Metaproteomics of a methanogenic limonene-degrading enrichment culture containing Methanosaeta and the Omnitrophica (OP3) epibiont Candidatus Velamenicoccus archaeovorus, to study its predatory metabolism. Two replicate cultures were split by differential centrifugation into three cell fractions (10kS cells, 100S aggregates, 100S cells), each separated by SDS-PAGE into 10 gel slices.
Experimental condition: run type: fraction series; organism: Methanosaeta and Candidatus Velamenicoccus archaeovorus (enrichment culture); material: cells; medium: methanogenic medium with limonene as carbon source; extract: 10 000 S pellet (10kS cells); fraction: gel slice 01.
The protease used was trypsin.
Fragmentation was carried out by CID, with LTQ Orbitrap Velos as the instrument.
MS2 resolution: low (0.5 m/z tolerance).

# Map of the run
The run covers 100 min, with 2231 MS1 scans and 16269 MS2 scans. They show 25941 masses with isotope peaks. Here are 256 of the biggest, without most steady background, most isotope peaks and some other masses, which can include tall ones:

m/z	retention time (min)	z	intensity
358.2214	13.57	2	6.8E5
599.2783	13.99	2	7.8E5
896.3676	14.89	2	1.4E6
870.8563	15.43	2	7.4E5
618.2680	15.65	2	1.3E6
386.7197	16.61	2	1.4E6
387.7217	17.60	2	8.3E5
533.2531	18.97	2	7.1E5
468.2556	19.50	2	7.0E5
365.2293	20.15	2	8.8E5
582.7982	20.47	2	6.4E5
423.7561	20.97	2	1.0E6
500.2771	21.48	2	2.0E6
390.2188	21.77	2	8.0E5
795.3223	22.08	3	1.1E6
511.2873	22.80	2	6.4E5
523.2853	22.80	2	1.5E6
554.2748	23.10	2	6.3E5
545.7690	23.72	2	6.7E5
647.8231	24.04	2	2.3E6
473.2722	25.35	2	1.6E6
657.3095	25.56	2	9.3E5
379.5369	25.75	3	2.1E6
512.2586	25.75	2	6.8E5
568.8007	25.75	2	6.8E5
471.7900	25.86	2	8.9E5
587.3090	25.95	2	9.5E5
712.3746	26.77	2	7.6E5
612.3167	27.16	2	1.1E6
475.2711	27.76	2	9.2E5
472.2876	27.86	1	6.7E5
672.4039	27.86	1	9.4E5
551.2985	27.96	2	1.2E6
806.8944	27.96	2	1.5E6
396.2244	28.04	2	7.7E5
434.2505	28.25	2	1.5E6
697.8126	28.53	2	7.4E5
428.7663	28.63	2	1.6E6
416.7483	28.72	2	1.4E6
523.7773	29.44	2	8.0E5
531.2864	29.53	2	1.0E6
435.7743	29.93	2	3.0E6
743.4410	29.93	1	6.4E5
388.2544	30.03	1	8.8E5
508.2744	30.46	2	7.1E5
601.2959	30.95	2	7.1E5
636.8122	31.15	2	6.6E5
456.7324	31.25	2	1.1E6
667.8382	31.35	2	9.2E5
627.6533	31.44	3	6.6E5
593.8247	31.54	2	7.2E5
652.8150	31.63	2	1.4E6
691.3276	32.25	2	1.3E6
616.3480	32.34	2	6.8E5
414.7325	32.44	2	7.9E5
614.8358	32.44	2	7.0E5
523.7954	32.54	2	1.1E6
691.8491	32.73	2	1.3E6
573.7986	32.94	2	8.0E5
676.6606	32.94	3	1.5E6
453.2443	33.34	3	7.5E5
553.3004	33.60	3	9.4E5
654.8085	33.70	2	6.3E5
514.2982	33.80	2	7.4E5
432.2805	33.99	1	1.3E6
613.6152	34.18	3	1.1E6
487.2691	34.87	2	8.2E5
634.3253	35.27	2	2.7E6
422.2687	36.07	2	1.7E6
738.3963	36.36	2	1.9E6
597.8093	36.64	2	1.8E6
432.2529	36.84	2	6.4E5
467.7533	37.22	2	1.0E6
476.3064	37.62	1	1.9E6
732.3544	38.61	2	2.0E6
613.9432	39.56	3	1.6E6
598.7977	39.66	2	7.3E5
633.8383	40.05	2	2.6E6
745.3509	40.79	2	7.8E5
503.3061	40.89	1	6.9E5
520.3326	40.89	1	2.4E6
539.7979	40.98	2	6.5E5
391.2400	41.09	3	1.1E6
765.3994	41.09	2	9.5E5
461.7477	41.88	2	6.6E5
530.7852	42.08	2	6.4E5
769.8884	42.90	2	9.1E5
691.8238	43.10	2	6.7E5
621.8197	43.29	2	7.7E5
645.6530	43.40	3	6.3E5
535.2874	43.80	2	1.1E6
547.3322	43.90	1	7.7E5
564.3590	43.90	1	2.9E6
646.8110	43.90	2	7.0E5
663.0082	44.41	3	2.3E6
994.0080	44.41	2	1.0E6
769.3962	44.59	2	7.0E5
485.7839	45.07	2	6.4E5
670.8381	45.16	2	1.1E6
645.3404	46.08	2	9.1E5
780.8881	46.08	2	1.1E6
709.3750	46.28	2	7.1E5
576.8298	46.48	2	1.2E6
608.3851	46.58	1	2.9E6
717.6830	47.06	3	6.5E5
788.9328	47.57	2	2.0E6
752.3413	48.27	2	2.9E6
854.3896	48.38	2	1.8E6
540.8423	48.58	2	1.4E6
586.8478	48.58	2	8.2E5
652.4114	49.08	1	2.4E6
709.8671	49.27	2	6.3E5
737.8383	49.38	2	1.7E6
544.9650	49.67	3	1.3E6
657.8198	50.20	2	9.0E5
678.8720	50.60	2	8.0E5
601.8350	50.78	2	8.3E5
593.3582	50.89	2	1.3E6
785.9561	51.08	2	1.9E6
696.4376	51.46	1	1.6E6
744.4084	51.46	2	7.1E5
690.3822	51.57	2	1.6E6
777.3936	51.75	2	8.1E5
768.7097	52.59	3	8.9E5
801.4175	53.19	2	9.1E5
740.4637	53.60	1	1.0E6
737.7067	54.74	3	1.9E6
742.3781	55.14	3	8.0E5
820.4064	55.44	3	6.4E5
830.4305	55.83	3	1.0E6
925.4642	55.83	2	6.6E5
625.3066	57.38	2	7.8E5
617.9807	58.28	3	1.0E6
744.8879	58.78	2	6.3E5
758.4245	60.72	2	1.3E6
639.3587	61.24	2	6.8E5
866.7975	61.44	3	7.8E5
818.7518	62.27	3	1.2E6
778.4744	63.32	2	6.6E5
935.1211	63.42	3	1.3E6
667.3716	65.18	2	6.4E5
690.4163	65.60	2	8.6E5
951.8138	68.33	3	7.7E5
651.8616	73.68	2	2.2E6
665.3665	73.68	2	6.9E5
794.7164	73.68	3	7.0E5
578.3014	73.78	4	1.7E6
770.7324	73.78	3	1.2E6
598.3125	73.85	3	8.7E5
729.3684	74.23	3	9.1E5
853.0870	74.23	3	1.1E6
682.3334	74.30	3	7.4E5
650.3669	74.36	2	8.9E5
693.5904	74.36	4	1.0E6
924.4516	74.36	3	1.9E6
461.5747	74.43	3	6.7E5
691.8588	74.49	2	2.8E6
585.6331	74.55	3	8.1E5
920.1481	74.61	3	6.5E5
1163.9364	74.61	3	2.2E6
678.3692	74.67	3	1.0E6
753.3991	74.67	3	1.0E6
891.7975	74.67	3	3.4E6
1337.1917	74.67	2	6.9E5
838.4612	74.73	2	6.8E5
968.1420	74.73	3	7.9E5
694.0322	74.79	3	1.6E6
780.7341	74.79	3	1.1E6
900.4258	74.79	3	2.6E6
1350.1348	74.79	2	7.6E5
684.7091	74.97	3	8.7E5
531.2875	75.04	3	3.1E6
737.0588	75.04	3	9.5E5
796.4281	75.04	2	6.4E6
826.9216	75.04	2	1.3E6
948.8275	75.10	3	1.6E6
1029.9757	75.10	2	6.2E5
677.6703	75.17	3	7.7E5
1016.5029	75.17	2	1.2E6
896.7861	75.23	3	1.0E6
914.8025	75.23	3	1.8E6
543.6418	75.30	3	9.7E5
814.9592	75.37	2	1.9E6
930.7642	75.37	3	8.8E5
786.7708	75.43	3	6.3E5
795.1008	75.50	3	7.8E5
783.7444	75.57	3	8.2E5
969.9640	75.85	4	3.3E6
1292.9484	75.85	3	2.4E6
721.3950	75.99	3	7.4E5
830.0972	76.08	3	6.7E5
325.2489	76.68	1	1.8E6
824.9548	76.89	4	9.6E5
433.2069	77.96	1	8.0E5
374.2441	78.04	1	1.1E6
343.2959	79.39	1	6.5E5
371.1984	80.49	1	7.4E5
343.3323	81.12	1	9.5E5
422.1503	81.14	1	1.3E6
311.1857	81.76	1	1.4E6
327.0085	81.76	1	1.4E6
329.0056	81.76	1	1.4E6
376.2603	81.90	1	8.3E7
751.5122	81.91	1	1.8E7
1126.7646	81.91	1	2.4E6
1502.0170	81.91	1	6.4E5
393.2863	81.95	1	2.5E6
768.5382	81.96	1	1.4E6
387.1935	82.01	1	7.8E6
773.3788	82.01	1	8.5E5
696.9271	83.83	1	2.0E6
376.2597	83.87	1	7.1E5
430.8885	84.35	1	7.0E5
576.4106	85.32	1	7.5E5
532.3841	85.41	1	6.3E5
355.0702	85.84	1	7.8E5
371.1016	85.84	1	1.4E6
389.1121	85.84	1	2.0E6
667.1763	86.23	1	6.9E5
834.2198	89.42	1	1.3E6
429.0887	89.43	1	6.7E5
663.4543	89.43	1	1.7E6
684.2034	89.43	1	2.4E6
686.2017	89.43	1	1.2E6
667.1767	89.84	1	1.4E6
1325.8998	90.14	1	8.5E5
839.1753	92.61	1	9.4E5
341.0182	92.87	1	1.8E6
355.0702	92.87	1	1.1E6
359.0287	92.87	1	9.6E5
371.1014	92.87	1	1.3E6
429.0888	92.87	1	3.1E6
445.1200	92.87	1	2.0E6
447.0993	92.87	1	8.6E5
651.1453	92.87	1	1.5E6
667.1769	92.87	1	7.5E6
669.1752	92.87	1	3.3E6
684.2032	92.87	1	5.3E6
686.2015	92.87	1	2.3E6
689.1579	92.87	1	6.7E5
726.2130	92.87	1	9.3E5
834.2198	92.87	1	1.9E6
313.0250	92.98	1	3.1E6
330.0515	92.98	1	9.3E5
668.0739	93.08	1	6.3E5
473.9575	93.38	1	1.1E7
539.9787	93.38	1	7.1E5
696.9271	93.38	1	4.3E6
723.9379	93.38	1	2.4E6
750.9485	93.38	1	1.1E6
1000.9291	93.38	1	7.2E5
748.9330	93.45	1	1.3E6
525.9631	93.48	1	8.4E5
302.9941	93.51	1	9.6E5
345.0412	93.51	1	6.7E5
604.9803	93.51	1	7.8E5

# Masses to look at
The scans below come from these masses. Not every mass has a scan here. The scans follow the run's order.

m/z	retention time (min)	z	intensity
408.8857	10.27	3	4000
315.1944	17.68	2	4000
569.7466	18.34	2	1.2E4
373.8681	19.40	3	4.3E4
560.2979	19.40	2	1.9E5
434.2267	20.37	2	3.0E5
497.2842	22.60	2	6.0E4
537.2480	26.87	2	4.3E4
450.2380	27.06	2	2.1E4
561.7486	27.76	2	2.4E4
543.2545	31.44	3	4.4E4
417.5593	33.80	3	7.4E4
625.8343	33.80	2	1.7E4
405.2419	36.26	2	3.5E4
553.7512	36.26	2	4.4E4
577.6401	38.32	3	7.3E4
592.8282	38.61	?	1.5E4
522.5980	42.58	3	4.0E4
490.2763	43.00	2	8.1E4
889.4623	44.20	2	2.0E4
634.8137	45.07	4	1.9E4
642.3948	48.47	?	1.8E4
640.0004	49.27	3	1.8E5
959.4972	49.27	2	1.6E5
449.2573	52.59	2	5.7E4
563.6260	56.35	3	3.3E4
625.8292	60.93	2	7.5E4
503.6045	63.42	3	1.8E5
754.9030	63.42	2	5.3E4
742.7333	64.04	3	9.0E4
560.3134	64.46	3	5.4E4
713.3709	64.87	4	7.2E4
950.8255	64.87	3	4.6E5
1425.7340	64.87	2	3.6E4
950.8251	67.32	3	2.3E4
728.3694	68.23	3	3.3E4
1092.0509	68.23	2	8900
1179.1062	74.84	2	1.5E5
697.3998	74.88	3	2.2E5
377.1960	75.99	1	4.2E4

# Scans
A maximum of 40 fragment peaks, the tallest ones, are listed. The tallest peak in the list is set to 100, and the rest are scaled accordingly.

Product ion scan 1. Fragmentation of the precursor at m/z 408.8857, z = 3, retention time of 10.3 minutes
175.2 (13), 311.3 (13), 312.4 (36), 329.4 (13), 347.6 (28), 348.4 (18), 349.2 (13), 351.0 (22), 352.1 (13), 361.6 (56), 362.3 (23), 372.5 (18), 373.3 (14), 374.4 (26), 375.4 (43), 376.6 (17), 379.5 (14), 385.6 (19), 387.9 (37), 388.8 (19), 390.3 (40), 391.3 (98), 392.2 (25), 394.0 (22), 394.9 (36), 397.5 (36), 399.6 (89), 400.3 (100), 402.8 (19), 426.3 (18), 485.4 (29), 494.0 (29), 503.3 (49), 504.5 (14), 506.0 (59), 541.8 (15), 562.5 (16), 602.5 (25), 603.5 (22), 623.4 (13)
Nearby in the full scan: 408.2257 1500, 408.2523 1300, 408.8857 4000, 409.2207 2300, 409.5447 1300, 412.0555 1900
Peptide: THRDIVEAQR
Confidence: probable, 95%
Close rivals: nothing close
Fragment ions: 175.2 is y1 | 312.4 is b5++ | 361.6 is b6++ | 374.4 is y3 | 375.4 is y9+++ | 426.3 is b7++ | 494.0 is y8++ | 503.3 is y4 | 504.5 is y4 isotope | 562.5 is y9++ | 602.5 is y5 | 623.4 is b5

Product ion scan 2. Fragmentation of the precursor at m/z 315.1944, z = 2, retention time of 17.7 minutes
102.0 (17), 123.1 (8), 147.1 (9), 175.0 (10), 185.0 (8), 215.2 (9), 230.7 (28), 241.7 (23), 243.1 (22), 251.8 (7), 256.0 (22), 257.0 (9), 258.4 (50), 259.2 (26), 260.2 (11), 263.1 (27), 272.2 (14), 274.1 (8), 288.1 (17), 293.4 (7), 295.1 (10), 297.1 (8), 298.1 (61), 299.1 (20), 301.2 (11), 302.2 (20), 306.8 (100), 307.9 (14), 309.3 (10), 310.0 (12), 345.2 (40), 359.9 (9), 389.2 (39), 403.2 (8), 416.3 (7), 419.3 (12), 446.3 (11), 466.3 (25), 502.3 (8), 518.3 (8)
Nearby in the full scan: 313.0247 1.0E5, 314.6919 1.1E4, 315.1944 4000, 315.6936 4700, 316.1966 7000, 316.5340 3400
Peptide: unassigned

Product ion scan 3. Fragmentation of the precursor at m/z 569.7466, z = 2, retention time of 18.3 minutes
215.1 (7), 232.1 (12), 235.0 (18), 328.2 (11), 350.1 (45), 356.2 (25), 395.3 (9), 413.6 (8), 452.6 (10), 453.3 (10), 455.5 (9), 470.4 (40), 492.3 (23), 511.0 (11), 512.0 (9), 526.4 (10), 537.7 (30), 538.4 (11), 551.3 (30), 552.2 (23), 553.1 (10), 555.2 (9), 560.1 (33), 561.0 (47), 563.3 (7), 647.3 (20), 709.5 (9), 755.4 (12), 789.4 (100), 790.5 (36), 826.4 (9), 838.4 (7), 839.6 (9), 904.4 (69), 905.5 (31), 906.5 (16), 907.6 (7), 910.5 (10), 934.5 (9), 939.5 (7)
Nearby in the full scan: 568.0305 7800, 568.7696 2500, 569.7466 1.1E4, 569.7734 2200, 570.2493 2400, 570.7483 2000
Peptide: SM[Oxidation]DPEAGM[Oxidation]LR
Confidence: secure, 99%
Close rivals: nothing close
Fragment ions: 235.0 is b2 | 350.1 is b3 | 395.3 is y7++ | 492.3 is y4 | 526.4 is y9++ | 561.0 is p-H2O++ | 563.3 is y5 | 647.3 is b6 | 789.4 is y7 | 790.5 is y7 isotope | 904.4 is y8 | 905.5 is y8 isotope

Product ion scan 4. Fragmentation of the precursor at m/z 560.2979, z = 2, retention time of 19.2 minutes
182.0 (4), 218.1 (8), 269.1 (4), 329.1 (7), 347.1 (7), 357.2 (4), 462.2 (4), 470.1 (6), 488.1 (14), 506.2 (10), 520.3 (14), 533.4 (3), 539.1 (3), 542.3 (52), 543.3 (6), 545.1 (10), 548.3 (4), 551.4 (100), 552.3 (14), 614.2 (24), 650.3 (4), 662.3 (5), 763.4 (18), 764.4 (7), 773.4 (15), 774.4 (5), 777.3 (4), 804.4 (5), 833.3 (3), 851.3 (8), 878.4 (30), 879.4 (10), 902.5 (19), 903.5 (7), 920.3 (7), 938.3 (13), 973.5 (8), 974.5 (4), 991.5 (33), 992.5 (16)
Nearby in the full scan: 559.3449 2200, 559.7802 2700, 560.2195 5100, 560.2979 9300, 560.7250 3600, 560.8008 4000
Peptide: KLDTSIDEAK
Confidence: secure, 99%
Close rivals: nothing close
Fragment ions: 218.1 is y2 | 347.1 is y3 | 357.2 is b3 | 462.2 is y4 | 551.4 is p-H2O++ | 662.3 is y6 | 763.4 is y7 | 764.4 is y7 isotope | 773.4 is b7 | 774.4 is b7 isotope | 878.4 is y8 | 879.4 is y8 isotope | 902.5 is b8 | 903.5 is b8 isotope | 973.5 is b9 | 991.5 is y9 | 992.5 is y9 isotope

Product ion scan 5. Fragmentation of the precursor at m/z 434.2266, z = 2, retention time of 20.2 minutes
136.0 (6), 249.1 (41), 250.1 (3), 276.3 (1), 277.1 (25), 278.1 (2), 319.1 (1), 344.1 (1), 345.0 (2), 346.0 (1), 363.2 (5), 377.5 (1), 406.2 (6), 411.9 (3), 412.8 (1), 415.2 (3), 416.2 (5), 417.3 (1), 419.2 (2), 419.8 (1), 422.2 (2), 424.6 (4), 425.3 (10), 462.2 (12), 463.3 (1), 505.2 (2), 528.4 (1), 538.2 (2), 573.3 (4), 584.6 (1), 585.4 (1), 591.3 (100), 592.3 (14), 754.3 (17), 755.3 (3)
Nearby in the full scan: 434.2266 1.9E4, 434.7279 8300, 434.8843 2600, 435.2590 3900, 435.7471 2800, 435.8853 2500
Peptide: LYEVSEK
Confidence: secure, 99%
Close rivals: nothing close
Fragment ions: 136.0 is imm. Y | 249.1 is a2 | 277.1 is b2 | 363.2 is y3 | 406.2 is b3 | 425.3 is p-H2O++ | 462.2 is y4 | 463.3 is y4 isotope | 505.2 is b4 | 573.3 is y5-H2O | 591.3 is y5 | 592.3 is b5 | 754.3 is y6 | 755.3 is y6 isotope

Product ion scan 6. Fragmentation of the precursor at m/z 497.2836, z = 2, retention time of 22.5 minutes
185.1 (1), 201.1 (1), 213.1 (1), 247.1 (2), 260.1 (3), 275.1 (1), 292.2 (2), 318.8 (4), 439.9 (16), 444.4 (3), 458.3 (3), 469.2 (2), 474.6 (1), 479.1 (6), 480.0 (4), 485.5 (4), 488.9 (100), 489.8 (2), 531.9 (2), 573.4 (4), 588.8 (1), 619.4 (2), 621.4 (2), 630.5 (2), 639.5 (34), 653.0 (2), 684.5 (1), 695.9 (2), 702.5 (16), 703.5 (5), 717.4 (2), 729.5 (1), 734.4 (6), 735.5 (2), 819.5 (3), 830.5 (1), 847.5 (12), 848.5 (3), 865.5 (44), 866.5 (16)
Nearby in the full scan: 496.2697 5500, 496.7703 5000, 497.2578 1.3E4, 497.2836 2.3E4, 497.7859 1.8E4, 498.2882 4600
Peptide: KYEEAILK
Confidence: secure, 99%
Close rivals: nothing close
Fragment ions: 260.1 is y2 | 444.4 is y4 | 573.4 is y5 | 702.5 is y6 | 703.5 is y6 isotope | 717.4 is b6-NH3 | 734.4 is b6 | 735.5 is b6 isotope | 819.5 is a7 | 847.5 is b7 | 865.5 is y7 | 866.5 is y7 isotope

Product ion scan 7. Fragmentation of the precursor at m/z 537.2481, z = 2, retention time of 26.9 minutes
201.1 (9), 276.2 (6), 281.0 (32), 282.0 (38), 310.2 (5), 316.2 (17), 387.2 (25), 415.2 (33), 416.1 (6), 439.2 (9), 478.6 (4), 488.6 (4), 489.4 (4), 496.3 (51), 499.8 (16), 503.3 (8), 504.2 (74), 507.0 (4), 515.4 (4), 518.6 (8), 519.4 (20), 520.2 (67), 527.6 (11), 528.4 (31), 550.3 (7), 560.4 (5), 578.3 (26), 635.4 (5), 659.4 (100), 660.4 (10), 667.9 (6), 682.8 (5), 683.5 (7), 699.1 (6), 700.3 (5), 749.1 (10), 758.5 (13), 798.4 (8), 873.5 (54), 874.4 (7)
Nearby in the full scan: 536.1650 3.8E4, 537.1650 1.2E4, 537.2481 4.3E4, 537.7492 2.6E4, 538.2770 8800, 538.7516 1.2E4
Peptide: AEDVYGYTR
Confidence: secure, 99%
Close rivals: nothing close
Fragment ions: 201.1 is b2 | 276.2 is y2 | 316.2 is b3 | 387.2 is a4 | 415.2 is b4 | 416.1 is b4 isotope | 439.2 is y3 | 496.3 is y4 | 528.4 is p-H2O++ | 550.3 is a5 | 578.3 is b5 | 635.4 is b6 | 659.4 is y5 | 660.4 is y5 isotope | 758.5 is y6 | 798.4 is b7 | 873.5 is y7 | 874.4 is y7 isotope

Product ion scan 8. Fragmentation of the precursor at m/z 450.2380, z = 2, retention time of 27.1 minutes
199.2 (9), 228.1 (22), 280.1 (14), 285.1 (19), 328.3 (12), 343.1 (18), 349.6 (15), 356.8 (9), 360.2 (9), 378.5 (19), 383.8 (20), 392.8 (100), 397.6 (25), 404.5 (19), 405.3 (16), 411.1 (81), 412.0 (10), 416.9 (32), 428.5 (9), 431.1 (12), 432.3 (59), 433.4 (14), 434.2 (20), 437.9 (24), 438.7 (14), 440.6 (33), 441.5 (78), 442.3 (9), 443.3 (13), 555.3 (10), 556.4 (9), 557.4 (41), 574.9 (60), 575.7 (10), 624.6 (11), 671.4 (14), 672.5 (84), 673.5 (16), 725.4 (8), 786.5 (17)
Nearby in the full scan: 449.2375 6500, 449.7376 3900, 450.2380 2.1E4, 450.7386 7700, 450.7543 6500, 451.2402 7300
Peptide: unknown

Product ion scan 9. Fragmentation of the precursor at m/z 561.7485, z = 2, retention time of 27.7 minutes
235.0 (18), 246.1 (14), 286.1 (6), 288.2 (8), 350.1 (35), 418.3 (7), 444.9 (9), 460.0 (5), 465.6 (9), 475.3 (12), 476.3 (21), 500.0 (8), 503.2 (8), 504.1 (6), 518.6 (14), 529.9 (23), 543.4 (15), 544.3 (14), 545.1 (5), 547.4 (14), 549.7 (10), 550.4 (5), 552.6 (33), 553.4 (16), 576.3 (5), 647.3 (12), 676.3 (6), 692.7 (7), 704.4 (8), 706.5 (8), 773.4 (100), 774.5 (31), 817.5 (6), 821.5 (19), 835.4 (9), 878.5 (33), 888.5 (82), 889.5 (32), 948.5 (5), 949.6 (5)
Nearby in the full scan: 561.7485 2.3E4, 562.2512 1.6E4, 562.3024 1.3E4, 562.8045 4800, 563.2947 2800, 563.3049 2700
Compared with scan 3, this peptide measures about 16.00 Da lighter. The peaks in common include that scan's b2, b3 and b6. Moved by the same mass, divided by the ion's charge: scan 3's y4 to 476.3, y5 to 547.4, y7 to 773.4, y8 to 888.5, y9++ to 518.6.
Peptide: SM[Oxidation]DPEAGMLR
Confidence: secure, 99%
Close rivals: nothing close
Fragment ions: 235.0 is b2 | 288.2 is y2 | 350.1 is b3 | 444.9 is y8++ | 476.3 is y4 | 518.6 is y9++ | 547.4 is y5 | 552.6 is p-H2O++ | 576.3 is b5 | 647.3 is b6 | 704.4 is b7 | 773.4 is y7 | 774.5 is y7 isotope | 835.4 is b8 | 888.5 is y8 | 889.5 is y8 isotope | 948.5 is b9

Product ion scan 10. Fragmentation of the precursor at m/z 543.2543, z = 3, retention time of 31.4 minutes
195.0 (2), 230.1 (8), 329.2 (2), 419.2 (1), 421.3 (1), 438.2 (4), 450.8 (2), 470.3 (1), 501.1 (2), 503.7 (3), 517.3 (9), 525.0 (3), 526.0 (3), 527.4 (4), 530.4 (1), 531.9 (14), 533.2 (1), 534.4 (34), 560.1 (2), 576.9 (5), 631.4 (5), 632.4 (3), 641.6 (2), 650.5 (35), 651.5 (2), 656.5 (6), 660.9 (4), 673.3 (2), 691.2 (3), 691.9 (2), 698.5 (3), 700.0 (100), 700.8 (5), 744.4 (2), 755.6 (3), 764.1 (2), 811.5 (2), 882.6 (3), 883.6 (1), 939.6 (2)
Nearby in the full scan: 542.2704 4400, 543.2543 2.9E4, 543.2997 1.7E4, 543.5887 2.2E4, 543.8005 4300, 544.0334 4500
Peptide: TQVFVNHEGDYYR
Confidence: secure, 99%
Close rivals: nothing close
Fragment ions: 230.1 is b2 | 329.2 is b3 | 501.1 is y3 | 527.4 is y8++ | 576.9 is y9++ | 650.5 is y10++ | 673.3 is y5 | 700.0 is y11++

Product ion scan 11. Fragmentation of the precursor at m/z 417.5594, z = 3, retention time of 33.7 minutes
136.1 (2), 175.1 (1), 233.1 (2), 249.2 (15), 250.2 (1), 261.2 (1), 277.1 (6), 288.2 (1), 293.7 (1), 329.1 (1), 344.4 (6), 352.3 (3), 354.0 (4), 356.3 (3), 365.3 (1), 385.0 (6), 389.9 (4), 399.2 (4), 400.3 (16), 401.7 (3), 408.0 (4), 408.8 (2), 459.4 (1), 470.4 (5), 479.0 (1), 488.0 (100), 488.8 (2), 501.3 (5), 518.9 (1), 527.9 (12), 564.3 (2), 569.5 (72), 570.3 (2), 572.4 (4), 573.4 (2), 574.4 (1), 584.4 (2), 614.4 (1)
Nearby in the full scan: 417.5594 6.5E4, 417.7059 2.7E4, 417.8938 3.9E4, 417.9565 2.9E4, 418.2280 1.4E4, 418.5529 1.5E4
Peptide: IYGDDLGKIEK
Confidence: secure, 99%
Close rivals: nothing close
Fragment ions: 136.1 is imm. Y | 249.2 is a2 | 277.1 is b2 | 344.4 is y6++ | 401.7 is y7++ | 488.0 is y9++ | 564.3 is b5 | 569.5 is y10++

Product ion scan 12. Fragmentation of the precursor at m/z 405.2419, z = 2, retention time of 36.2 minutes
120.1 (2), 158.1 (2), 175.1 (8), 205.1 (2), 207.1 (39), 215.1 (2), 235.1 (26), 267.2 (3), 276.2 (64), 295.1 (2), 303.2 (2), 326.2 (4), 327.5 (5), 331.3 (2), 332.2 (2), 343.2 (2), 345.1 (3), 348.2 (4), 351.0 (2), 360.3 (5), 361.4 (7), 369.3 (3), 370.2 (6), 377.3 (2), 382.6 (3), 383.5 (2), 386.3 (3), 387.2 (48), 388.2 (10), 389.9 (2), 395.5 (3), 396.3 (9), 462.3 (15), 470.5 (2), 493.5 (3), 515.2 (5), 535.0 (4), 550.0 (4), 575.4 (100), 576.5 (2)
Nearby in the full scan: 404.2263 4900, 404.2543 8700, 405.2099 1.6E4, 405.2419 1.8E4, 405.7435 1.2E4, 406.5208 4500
Peptide: SFITTLK
Confidence: probable, 90%
Close rivals: nothing close
Fragment ions: 207.1 is a2 | 235.1 is b2 | 343.2 is y3-H2O | 348.2 is b3 | 361.4 is y3 | 396.3 is p-H2O++ | 462.3 is y4 | 575.4 is y5 | 576.5 is y5 isotope

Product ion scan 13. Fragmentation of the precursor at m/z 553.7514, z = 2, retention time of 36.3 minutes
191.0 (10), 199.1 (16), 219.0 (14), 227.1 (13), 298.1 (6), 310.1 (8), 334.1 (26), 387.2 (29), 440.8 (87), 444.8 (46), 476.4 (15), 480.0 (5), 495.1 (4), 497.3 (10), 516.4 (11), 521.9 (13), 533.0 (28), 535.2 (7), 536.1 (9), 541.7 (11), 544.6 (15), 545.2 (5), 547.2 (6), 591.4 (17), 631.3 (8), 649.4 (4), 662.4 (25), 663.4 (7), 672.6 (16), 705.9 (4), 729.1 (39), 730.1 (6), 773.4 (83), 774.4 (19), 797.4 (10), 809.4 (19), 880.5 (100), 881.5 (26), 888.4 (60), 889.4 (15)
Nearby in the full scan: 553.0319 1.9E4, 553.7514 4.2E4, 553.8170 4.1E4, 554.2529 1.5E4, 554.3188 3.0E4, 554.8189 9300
Against scan 9, this peptide measures about 15.99 Da lighter. Shared peaks include scan 9's y4, y5, y7, y8 and y8++. Shifted by that mass: that scan's b2 to 219.0, b3 to 334.1, b6 to 631.3.
Peptide: SMDPEAGMLR
Confidence: probable, 90%
Close rivals: nothing close
Fragment ions: 191.0 is a2 | 219.0 is b2 | 334.1 is b3 | 387.2 is y7++ | 444.8 is y8++ | 476.4 is y4 | 544.6 is p-H2O++ | 547.2 is y5 | 631.3 is b6 | 773.4 is y7 | 774.4 is y7 isotope | 888.4 is y8 | 889.4 is y8 isotope

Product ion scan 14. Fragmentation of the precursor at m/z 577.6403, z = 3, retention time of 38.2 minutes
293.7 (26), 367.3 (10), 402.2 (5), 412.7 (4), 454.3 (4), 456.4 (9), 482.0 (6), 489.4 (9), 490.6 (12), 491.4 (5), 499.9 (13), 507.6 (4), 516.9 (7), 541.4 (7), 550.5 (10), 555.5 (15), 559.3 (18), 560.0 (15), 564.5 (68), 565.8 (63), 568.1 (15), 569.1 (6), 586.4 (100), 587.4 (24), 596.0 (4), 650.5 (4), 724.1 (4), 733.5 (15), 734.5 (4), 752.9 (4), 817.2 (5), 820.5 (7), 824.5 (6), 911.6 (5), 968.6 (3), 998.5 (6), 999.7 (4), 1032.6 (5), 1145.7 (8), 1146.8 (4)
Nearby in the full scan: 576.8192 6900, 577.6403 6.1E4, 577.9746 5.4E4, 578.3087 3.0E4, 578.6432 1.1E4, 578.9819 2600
Peptide: LIKGEPDASSFPSGGIR
Confidence: secure, 99%
Close rivals: nothing close
Fragment ions: 293.7 is y6++ | 367.3 is y7++ | 402.2 is y4 | 454.3 is y9++ | 456.4 is b9++ | 489.4 is y5 | 499.9 is b10++ | 541.4 is b5 | 564.5 is b11-H2O++ | 586.4 is y6 | 587.4 is y6 isotope | 596.0 is y12++ | 733.5 is y7 | 734.5 is y7 isotope | 752.9 is y15++ | 820.5 is y8 | 824.5 is b8 | 911.6 is b9 | 998.5 is b10 | 999.7 is b10 isotope | 1145.7 is b11 | 1146.8 is b11 isotope

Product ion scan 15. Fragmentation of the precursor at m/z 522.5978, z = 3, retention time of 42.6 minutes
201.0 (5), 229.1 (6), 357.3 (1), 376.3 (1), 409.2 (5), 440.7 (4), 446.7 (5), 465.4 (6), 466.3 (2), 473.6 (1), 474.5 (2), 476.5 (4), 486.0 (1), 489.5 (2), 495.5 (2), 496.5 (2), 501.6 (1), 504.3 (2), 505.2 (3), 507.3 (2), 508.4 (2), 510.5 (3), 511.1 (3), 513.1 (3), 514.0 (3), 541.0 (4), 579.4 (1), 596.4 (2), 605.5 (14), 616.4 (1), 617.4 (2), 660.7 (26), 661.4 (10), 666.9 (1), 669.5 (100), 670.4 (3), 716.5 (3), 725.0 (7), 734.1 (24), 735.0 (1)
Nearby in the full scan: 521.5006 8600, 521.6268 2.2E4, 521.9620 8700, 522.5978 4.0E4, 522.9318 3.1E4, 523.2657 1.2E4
Peptide: VEQEESLDKVFSR
Confidence: secure, 99%
Close rivals: nothing close
Fragment ions: 201.0 is a2 | 229.1 is b2 | 409.2 is y3 | 476.5 is y8++ | 541.0 is y9++ | 605.5 is y10++ | 660.7 is y11-H2O++ or y11-NH3++ | 669.5 is y11++ | 734.1 is y12++

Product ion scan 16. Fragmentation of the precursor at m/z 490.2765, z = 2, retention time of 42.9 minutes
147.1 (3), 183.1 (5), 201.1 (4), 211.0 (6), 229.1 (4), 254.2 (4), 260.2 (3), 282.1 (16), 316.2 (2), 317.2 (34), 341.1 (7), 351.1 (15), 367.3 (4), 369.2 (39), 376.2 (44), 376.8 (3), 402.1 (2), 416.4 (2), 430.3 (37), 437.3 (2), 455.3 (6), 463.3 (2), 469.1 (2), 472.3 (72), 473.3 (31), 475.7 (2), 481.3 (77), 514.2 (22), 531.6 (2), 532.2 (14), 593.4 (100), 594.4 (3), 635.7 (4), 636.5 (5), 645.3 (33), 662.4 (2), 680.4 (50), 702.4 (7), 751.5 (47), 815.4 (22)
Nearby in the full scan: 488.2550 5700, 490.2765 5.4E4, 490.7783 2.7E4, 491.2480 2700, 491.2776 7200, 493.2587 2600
Peptide: EVASYLGLK
Confidence: secure, 99%
Close rivals: nothing close
Fragment ions: 147.1 is y1 | 201.1 is a2 | 211.0 is b2-H2O | 229.1 is b2 | 260.2 is y2 | 282.1 is b3-H2O | 317.2 is y3 | 369.2 is b4-H2O | 376.2 is y7++ | 430.3 is y4 | 481.3 is p-H2O++ | 532.2 is b5-H2O | 593.4 is y5 | 594.4 is y5 isotope | 662.4 is y6-H2O | 680.4 is y6 | 702.4 is b7-H2O | 751.5 is y7 | 815.4 is b8-H2O

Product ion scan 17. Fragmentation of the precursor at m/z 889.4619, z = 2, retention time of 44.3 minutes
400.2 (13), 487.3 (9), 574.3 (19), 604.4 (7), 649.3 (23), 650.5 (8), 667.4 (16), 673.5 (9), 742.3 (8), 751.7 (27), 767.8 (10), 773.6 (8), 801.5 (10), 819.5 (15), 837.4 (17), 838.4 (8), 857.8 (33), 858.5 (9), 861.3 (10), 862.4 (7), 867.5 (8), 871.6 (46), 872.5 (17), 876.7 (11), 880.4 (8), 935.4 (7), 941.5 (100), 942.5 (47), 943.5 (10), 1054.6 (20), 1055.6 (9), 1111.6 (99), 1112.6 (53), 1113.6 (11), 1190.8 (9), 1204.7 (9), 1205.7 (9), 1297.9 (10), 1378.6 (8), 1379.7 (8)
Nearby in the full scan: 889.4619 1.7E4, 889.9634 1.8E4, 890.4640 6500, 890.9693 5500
Peptide: LYGM[Oxidation]SVGLGPNVSSPVGK
Confidence: secure, 99%
Close rivals: nothing close
Fragment ions: 400.2 is y4 | 487.3 is y5 | 574.3 is y6 | 649.3 is b6-H2O | 650.5 is b6-H2O isotope | 667.4 is b6 | 673.5 is y7 | 751.7 is y16++ | 819.5 is b8-H2O | 837.4 is b8 | 838.4 is b8 isotope | 867.5 is y9-NH3 | 880.4 is p-H2O++ | 941.5 is y10 | 942.5 is y10 isotope | 1054.6 is y11 | 1055.6 is y11 isotope | 1111.6 is y12 | 1112.6 is y12 isotope | 1204.7 is b12 | 1297.9 is y14 | 1378.6 is b14 | 1379.7 is b14 isotope

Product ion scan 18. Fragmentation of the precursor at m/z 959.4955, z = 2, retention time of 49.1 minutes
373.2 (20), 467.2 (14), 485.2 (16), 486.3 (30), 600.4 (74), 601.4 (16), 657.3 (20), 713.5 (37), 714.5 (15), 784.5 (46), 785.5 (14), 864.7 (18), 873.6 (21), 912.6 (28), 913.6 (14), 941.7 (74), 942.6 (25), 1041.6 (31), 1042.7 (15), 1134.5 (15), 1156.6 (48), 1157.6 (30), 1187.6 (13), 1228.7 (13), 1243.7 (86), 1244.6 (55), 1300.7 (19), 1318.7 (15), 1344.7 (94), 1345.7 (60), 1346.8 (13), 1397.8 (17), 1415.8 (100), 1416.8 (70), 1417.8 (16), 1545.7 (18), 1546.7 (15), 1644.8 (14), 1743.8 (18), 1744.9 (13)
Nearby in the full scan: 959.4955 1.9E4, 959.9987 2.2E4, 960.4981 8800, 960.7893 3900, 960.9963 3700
Peptide: ATSGSVATSDEQALNLVVR
Confidence: secure, 99%
Close rivals: nothing close
Fragment ions: 373.2 is y3 | 485.2 is b6-H2O | 486.3 is y4 | 600.4 is y5 | 601.4 is y5 isotope | 657.3 is b8-H2O | 713.5 is y6 | 714.5 is y6 isotope | 784.5 is y7 | 785.5 is y7 isotope | 873.6 is y17++ | 912.6 is y8 | 913.6 is y8 isotope | 1041.6 is y9 | 1042.7 is y9 isotope | 1134.5 is b12 | 1156.6 is y10 | 1157.6 is y10 isotope | 1187.6 is b13-H2O | 1243.7 is y11 | 1244.6 is y11 isotope | 1300.7 is b14-H2O | 1318.7 is b14 | 1344.7 is y12 | 1345.7 is y12 isotope | 1397.8 is y13-H2O | 1415.8 is y13 | 1416.8 is y13 isotope | 1545.7 is b16 | 1546.7 is b16 isotope | 1644.8 is b17 | 1743.8 is b18 | 1744.9 is b18 isotope

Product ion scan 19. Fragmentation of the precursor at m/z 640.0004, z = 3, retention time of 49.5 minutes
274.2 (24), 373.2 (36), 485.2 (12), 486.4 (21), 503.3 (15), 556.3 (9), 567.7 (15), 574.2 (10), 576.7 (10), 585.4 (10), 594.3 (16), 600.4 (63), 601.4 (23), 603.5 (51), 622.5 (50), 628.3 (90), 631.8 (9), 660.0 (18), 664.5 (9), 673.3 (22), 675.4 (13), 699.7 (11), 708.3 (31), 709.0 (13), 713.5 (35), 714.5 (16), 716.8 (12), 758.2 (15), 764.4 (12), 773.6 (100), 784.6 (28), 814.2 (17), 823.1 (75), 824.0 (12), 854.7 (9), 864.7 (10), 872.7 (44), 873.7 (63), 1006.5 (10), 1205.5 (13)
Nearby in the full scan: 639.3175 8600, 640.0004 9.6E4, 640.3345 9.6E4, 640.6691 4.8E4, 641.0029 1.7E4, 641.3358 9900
Same neutral mass as scan 18, in a different charge state and at about the same time. Shared peaks include scan 18's y3, y4, y5, y6, y7 and y17++.
Peptide: ATSGSVATSDEQALNLVVR
Confidence: secure, 99%
Close rivals: nothing close
Fragment ions: 274.2 is y2 | 373.2 is y3 | 485.2 is b6-H2O | 486.4 is y4 | 503.3 is b6 | 556.3 is b7-H2O | 567.7 is b12++ | 574.2 is b7 | 594.3 is b13-H2O++ | 600.4 is y5 | 601.4 is y5 isotope | 603.5 is b13++ | 622.5 is y11++ | 660.0 is b14++ | 673.3 is y12++ | 675.4 is b8 | 708.3 is y13++ | 713.5 is y6 | 714.5 is y6 isotope | 716.8 is b15++ | 758.2 is y14++ | 764.4 is b16-H2O++ | 773.6 is b16++ | 784.6 is y7 | 814.2 is b17-H2O++ | 823.1 is b17++ | 872.7 is b18++ | 873.7 is y17++ | 1006.5 is b11 | 1205.5 is b13

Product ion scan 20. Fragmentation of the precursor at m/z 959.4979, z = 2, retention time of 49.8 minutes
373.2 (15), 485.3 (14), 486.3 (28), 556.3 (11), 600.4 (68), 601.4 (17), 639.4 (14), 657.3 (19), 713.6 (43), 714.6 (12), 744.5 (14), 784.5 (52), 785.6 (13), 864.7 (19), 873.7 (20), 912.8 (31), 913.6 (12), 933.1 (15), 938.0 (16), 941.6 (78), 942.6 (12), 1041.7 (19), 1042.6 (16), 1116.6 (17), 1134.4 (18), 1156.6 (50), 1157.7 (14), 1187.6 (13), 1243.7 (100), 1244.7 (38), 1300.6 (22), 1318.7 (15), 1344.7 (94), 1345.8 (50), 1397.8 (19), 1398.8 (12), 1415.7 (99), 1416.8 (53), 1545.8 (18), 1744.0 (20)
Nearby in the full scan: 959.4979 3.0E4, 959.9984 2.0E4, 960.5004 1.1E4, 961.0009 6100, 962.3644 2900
The same neutral mass as scan 19, at another charge and at about the same time. Recurring here: scan 19's y3, y4, y5, y6, y7 and y17++.
Peptide: ATSGSVATSDEQALNLVVR
Confidence: secure, 99%
Close rivals: nothing close
Fragment ions: 373.2 is y3 | 485.3 is b6-H2O | 486.3 is y4 | 556.3 is b7-H2O | 600.4 is y5 | 601.4 is y5 isotope | 657.3 is b8-H2O | 713.6 is y6 | 714.6 is y6 isotope | 744.5 is b9-H2O | 784.5 is y7 | 785.6 is y7 isotope | 864.7 is y17-H2O++ | 873.7 is y17++ | 912.8 is y8 | 913.6 is y8 isotope | 1041.7 is y9 | 1116.6 is b12-H2O | 1134.4 is b12 | 1156.6 is y10 | 1157.7 is y10 isotope | 1187.6 is b13-H2O | 1243.7 is y11 | 1244.7 is y11 isotope | 1300.6 is b14-H2O | 1318.7 is b14 | 1344.7 is y12 | 1345.8 is y12 isotope | 1397.8 is y13-H2O | 1398.8 is y13-H2O isotope | 1415.7 is y13 | 1416.8 is y13 isotope | 1545.8 is b16 | 1744.0 is b18

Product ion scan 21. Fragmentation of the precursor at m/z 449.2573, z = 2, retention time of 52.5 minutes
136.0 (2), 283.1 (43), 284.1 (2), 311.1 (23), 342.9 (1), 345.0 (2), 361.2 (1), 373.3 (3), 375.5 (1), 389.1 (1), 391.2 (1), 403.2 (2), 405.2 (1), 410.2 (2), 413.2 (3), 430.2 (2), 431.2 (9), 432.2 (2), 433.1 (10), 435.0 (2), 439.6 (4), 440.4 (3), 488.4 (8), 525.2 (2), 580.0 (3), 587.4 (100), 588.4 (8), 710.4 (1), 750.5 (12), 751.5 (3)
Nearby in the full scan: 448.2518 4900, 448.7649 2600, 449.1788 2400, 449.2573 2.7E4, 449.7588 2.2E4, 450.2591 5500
Peptide: FYVDLIK
Confidence: secure, 99%
Close rivals: nothing close
Fragment ions: 283.1 is a2 | 311.1 is b2 | 373.3 is y3 | 410.2 is b3 | 488.4 is y4 | 587.4 is y5 | 588.4 is y5 isotope | 750.5 is y6 | 751.5 is b6

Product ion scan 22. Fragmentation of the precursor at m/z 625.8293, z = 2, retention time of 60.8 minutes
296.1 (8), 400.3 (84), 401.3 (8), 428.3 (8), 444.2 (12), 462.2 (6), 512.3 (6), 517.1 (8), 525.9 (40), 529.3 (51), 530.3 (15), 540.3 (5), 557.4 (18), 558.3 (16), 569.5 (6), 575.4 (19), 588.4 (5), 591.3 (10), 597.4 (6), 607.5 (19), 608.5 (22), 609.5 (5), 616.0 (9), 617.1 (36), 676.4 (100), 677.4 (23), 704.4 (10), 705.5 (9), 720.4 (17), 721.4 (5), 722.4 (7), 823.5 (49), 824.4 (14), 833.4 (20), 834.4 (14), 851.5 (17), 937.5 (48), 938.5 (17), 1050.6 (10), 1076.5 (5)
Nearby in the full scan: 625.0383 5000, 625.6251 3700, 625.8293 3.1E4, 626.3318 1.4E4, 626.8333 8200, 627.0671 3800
Peptide: LSINFFEPQR
Confidence: secure, 99%
Close rivals: nothing close
Fragment ions: 296.1 is b3-H2O | 400.3 is y3 | 401.3 is y3 isotope | 428.3 is b4 | 512.3 is y4-NH3 | 525.9 is y8++ | 529.3 is y4 | 530.3 is y4 isotope | 557.4 is b5-H2O | 569.5 is y9++ | 575.4 is b5 | 617.1 is p-H2O++ | 676.4 is y5 | 677.4 is y5 isotope | 704.4 is b6-H2O | 722.4 is b6 | 823.5 is y6 | 824.4 is y6 isotope | 851.5 is b7 | 937.5 is y7 | 938.5 is y7 isotope | 1050.6 is y8 | 1076.5 is b9

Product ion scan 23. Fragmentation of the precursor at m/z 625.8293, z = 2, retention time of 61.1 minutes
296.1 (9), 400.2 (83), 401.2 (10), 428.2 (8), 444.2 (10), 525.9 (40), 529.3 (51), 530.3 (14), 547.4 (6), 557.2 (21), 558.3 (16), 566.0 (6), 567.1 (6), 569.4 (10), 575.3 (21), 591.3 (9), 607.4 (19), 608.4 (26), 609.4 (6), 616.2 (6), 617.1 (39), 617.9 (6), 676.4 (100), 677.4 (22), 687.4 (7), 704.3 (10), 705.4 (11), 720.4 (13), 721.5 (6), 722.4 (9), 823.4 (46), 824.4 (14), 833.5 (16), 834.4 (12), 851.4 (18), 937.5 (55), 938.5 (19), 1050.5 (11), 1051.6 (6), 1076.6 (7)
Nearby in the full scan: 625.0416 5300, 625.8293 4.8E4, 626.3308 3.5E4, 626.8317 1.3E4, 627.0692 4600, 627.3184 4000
The same precursor as scan 22 and at about the same time. Shared peaks include that scan's y3, y4, y5, y6, y7, y8, y8++ and y9++.
Peptide: LSINFFEPQR
Confidence: secure, 99%
Close rivals: nothing close
Fragment ions: 296.1 is b3-H2O | 400.2 is y3 | 401.2 is y3 isotope | 428.2 is b4 | 525.9 is y8++ | 529.3 is y4 | 530.3 is y4 isotope | 547.4 is a5 | 557.2 is b5-H2O | 569.4 is y9++ | 575.3 is b5 | 617.1 is p-H2O++ | 676.4 is y5 | 677.4 is y5 isotope | 704.3 is b6-H2O | 705.4 is b6-NH3 | 722.4 is b6 | 823.4 is y6 | 824.4 is y6 isotope | 833.5 is b7-H2O | 851.4 is b7 | 937.5 is y7 | 938.5 is y7 isotope | 1050.5 is y8 | 1051.6 is y8 isotope | 1076.6 is b9

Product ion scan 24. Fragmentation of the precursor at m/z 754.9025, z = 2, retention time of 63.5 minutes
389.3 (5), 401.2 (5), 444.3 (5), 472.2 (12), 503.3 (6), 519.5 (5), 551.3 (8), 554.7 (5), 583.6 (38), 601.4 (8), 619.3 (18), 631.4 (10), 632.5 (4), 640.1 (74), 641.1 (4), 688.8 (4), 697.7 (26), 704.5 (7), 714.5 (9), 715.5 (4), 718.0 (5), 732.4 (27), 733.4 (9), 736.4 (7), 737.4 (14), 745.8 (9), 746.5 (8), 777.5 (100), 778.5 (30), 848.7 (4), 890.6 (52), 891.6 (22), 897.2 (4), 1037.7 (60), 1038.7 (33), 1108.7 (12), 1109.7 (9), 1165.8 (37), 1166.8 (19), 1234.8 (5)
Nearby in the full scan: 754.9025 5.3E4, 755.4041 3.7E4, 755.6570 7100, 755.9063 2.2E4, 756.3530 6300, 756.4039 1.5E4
Peptide: DDIGAFLPEYLKK
Confidence: secure, 99%
Close rivals: nothing close
Fragment ions: 389.3 is y6++ | 401.2 is b4 | 444.3 is a5 | 472.2 is b5 | 519.5 is y8++ | 551.3 is y4 | 583.6 is y10++ | 601.4 is b6-H2O | 619.3 is b6 | 640.1 is y11++ | 697.7 is y12++ | 714.5 is b7-H2O | 715.5 is b7-H2O isotope | 732.4 is b7 | 733.4 is b7 isotope | 745.8 is p-H2O++ | 777.5 is y6 | 778.5 is y6 isotope | 890.6 is y7 | 891.6 is y7 isotope | 1037.7 is y8 | 1038.7 is y8 isotope | 1108.7 is y9 | 1109.7 is y9 isotope | 1165.8 is y10 | 1166.8 is y10 isotope | 1234.8 is b11

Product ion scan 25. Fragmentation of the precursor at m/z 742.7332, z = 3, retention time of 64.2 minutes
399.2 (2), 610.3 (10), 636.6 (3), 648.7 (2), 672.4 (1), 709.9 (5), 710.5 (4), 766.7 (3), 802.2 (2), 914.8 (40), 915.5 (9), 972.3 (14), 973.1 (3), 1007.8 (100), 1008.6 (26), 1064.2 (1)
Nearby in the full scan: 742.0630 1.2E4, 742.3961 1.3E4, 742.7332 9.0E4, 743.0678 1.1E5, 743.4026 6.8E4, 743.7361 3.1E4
Peptide: VIADPQAIFGQETDLIRPSR
Confidence: probable, 90%
Close rivals: nothing close
Fragment ions: 399.2 is b4 | 610.3 is y5-H2O or y16+++ | 636.6 is y11++ | 648.7 is y17+++ | 766.7 is y13++ | 802.2 is y14++ | 914.8 is y16++ | 972.3 is y17++ | 1007.8 is y18++

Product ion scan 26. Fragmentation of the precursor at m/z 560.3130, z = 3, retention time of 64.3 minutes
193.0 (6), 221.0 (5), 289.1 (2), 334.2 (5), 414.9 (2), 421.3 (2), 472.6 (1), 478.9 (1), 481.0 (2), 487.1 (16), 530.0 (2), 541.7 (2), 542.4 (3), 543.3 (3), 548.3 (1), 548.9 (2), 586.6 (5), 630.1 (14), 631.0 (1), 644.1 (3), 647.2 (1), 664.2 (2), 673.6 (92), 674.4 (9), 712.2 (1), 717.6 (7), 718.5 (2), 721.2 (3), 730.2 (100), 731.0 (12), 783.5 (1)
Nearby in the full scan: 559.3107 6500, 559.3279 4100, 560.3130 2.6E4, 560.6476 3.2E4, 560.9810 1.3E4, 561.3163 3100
Peptide: GYISSLDDIKEVVLK
Confidence: secure, 99%
Close rivals: nothing close
Fragment ions: 193.0 is a2 | 221.0 is b2 | 334.2 is b3 | 414.9 is y7++ | 421.3 is b4 | 487.1 is y13+++ | 586.6 is y10++ | 630.1 is y11++ | 673.6 is y12++ | 730.2 is y13++

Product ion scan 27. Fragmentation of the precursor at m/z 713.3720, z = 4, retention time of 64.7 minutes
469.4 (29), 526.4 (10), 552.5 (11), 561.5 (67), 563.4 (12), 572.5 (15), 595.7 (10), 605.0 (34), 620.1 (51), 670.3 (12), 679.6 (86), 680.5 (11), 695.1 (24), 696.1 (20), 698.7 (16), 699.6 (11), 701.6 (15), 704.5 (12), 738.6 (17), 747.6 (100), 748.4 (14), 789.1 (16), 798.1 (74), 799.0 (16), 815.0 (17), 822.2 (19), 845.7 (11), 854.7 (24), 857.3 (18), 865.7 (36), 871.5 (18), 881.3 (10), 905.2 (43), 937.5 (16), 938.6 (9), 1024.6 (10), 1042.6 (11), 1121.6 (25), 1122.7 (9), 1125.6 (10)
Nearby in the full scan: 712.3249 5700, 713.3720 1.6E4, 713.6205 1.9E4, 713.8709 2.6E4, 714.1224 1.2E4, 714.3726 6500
Peptide: LVALEDGGTSVTITGDISPSPSYVSLGSK
Confidence: probable, 90%
Close rivals: nothing close
Fragment ions: 469.4 is y9++ | 526.4 is b5 | 561.5 is y11++ | 605.0 is y12++ | 679.6 is b14++ | 747.6 is y15++ | 798.1 is y16++ | 822.2 is b17++ | 854.7 is y17++ | 865.7 is b18++ | 905.2 is y18++ | 937.5 is y9 | 938.6 is y9 isotope | 1024.6 is y10 | 1042.6 is b11 | 1121.6 is y11 | 1122.7 is y11 isotope | 1125.6 is b12-H2O

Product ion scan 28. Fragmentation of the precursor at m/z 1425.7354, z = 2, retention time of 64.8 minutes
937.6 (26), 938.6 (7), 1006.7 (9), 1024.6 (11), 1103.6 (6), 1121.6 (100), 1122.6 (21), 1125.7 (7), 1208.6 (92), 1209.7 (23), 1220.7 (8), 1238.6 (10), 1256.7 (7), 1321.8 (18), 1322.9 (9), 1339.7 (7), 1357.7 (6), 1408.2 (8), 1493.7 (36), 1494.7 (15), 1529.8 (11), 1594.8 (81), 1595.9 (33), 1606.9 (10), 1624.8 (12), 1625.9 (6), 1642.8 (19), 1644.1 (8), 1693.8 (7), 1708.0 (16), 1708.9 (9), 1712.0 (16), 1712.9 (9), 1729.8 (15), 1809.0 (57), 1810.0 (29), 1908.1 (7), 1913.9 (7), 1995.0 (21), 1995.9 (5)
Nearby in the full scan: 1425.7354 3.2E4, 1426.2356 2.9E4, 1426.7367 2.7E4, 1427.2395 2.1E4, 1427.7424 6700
Peptide: LVALEDGGTSVTITGDISPSPSYVSLGSK
Confidence: probable, 90%
Close rivals: nothing close
Fragment ions: 937.6 is y9 | 938.6 is y9 isotope | 1024.6 is y10 or b11-H2O | 1103.6 is y11-H2O | 1121.6 is y11 | 1122.6 is y11 isotope | 1125.7 is b12-H2O | 1208.6 is y12 | 1209.7 is y12 isotope | 1238.6 is b13-H2O | 1256.7 is b13 | 1321.8 is y13 | 1322.9 is y13 isotope | 1339.7 is b14-H2O | 1357.7 is b14 | 1493.7 is y15 | 1494.7 is y15 isotope | 1529.8 is b16 | 1594.8 is y16 | 1595.9 is y16 isotope | 1624.8 is b17-H2O | 1625.9 is b17-H2O isotope | 1642.8 is b17 | 1708.0 is y17 | 1708.9 is y17 isotope | 1712.0 is b18-H2O | 1712.9 is b18-H2O isotope | 1729.8 is b18 | 1809.0 is y18 | 1810.0 is y18 isotope | 1908.1 is y19 | 1913.9 is b20 | 1995.0 is y20 | 1995.9 is y20 isotope

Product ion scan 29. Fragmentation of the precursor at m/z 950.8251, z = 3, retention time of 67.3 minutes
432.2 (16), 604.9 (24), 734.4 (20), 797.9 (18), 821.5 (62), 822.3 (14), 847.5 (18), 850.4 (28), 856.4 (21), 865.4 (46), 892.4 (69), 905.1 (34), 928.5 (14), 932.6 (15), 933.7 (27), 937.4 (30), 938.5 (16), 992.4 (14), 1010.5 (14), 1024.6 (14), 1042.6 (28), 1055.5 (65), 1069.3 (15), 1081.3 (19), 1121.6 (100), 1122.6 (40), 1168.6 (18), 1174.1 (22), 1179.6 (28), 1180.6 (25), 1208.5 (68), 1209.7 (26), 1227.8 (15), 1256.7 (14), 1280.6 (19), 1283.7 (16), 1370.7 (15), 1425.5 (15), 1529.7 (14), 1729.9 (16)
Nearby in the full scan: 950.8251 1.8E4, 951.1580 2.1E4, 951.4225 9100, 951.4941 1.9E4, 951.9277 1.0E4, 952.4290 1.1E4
The same neutral mass as scan 28, at another charge, but 2 min later. The peaks in common include scan 28's b13, b16, b18, y9, y11 and y12.
Peptide: LVALEDGGTSVTITGDISPSPSYVSLGSK
Confidence: probable, 90%
Close rivals: nothing close
Fragment ions: 604.9 is y12++ | 797.9 is y16++ | 856.4 is b9 | 865.4 is b18++ | 905.1 is y18++ | 937.4 is y9 | 938.5 is y9 isotope | 1024.6 is y10 | 1042.6 is b11 | 1121.6 is y11 | 1122.6 is y11 isotope | 1208.5 is y12 | 1209.7 is y12 isotope | 1227.8 is y25++ | 1256.7 is b13 | 1280.6 is b26++ | 1529.7 is b16 | 1729.9 is b18

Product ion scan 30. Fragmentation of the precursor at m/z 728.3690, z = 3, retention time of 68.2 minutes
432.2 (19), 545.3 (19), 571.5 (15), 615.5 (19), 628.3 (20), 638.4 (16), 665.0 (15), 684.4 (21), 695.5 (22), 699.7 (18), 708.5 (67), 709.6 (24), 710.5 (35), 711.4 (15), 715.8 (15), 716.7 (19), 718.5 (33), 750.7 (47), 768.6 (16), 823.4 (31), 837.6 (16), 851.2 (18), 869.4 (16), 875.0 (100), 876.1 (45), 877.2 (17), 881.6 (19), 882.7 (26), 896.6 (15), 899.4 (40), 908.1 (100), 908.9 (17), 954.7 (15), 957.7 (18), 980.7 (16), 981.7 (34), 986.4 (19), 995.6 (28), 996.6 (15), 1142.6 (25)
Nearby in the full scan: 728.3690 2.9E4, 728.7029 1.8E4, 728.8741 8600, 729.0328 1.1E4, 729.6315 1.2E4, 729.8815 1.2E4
Peptide: GVLVNTALSVGADYDYLEQR
Confidence: secure, 99%
Close rivals: nothing close
Fragment ions: 432.2 is y3 | 545.3 is y4 | 615.5 is y10++ | 638.4 is b7-NH3 | 665.0 is y11++ | 708.5 is y5 or y12++ | 768.6 is b8 | 823.4 is y6 | 837.6 is b9-H2O | 851.2 is y15++ | 908.1 is y16++ | 954.7 is b10 | 957.7 is y17++ | 986.4 is y7

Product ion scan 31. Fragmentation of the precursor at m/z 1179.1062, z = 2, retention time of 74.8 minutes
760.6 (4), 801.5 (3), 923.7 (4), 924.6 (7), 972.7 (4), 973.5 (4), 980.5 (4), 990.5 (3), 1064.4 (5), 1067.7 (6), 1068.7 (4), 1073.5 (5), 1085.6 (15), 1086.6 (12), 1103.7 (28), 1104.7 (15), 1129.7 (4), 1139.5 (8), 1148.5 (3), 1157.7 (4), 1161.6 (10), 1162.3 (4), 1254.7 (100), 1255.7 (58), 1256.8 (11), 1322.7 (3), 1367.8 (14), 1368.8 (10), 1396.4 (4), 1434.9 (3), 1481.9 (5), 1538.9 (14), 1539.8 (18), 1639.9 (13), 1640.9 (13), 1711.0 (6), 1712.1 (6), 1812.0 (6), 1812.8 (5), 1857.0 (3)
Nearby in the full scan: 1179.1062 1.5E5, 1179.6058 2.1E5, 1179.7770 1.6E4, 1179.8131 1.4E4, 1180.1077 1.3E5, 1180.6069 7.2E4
Peptide: VIGEFTATGNLPSFYEELITR
Confidence: secure, 99%
Close rivals: nothing close
Fragment ions: 760.6 is y6 | 801.5 is b8-H2O | 923.7 is y7 | 972.7 is b10-H2O | 990.5 is b10 | 1085.6 is b11-H2O | 1103.7 is b11 | 1104.7 is b11 isotope | 1129.7 is y20++ | 1157.7 is y9 | 1254.7 is y10 | 1255.7 is y10 isotope | 1367.8 is y11 | 1368.8 is y11 isotope | 1434.9 is b14 | 1481.9 is y12 | 1538.9 is y13 | 1639.9 is y14 | 1640.9 is y14 isotope | 1711.0 is y15 | 1712.1 is y15 isotope | 1812.0 is y16 | 1812.8 is y16 isotope

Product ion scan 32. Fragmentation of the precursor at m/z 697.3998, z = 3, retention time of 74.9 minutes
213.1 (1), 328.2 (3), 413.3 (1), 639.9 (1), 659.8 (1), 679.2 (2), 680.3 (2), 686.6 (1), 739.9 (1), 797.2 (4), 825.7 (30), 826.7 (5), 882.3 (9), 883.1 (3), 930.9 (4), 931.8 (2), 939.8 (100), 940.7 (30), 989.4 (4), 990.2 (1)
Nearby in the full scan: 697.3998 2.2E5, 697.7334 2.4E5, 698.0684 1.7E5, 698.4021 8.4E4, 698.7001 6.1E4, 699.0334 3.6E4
Peptide: LVDLGNTVLVVEHNLDVIK
Confidence: probable, 90%
Close rivals: nothing close
Fragment ions: 213.1 is b2 | 328.2 is b3 | 797.2 is y14++ | 825.7 is y15++ | 882.3 is y16++ | 939.8 is y17++ | 989.4 is y18++

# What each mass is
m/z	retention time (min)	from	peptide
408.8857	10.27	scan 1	THRDIVEAQR
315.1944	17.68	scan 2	unknown
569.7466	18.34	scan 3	SM[Oxidation]DPEAGM[Oxidation]LR
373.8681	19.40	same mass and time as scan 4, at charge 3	KLDTSIDEAK
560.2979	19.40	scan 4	KLDTSIDEAK
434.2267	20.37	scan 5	LYEVSEK
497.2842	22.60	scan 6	KYEEAILK
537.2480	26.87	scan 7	AEDVYGYTR
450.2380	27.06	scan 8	unknown
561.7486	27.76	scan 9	SM[Oxidation]DPEAGMLR
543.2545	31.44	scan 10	TQVFVNHEGDYYR
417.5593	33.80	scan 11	IYGDDLGKIEK
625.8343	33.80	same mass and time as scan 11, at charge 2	IYGDDLGKIEK
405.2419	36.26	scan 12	SFITTLK
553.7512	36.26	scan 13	SMDPEAGMLR
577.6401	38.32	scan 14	LIKGEPDASSFPSGGIR
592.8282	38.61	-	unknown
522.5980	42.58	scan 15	VEQEESLDKVFSR
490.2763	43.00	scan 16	EVASYLGLK
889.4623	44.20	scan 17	LYGM[Oxidation]SVGLGPNVSSPVGK
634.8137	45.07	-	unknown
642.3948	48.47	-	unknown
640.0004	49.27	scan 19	ATSGSVATSDEQALNLVVR
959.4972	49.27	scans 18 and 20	ATSGSVATSDEQALNLVVR
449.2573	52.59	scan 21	FYVDLIK
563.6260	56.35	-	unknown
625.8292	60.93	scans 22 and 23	LSINFFEPQR
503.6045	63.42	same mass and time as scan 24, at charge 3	DDIGAFLPEYLKK
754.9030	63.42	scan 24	DDIGAFLPEYLKK
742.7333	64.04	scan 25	VIADPQAIFGQETDLIRPSR
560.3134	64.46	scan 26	GYISSLDDIKEVVLK
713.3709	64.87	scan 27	LVALEDGGTSVTITGDISPSPSYVSLGSK
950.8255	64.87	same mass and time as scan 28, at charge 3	LVALEDGGTSVTITGDISPSPSYVSLGSK
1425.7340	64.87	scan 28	LVALEDGGTSVTITGDISPSPSYVSLGSK
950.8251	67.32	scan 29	LVALEDGGTSVTITGDISPSPSYVSLGSK
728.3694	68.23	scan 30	GVLVNTALSVGADYDYLEQR
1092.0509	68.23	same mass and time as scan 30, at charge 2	GVLVNTALSVGADYDYLEQR
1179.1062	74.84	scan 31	VIGEFTATGNLPSFYEELITR
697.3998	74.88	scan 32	LVDLGNTVLVVEHNLDVIK
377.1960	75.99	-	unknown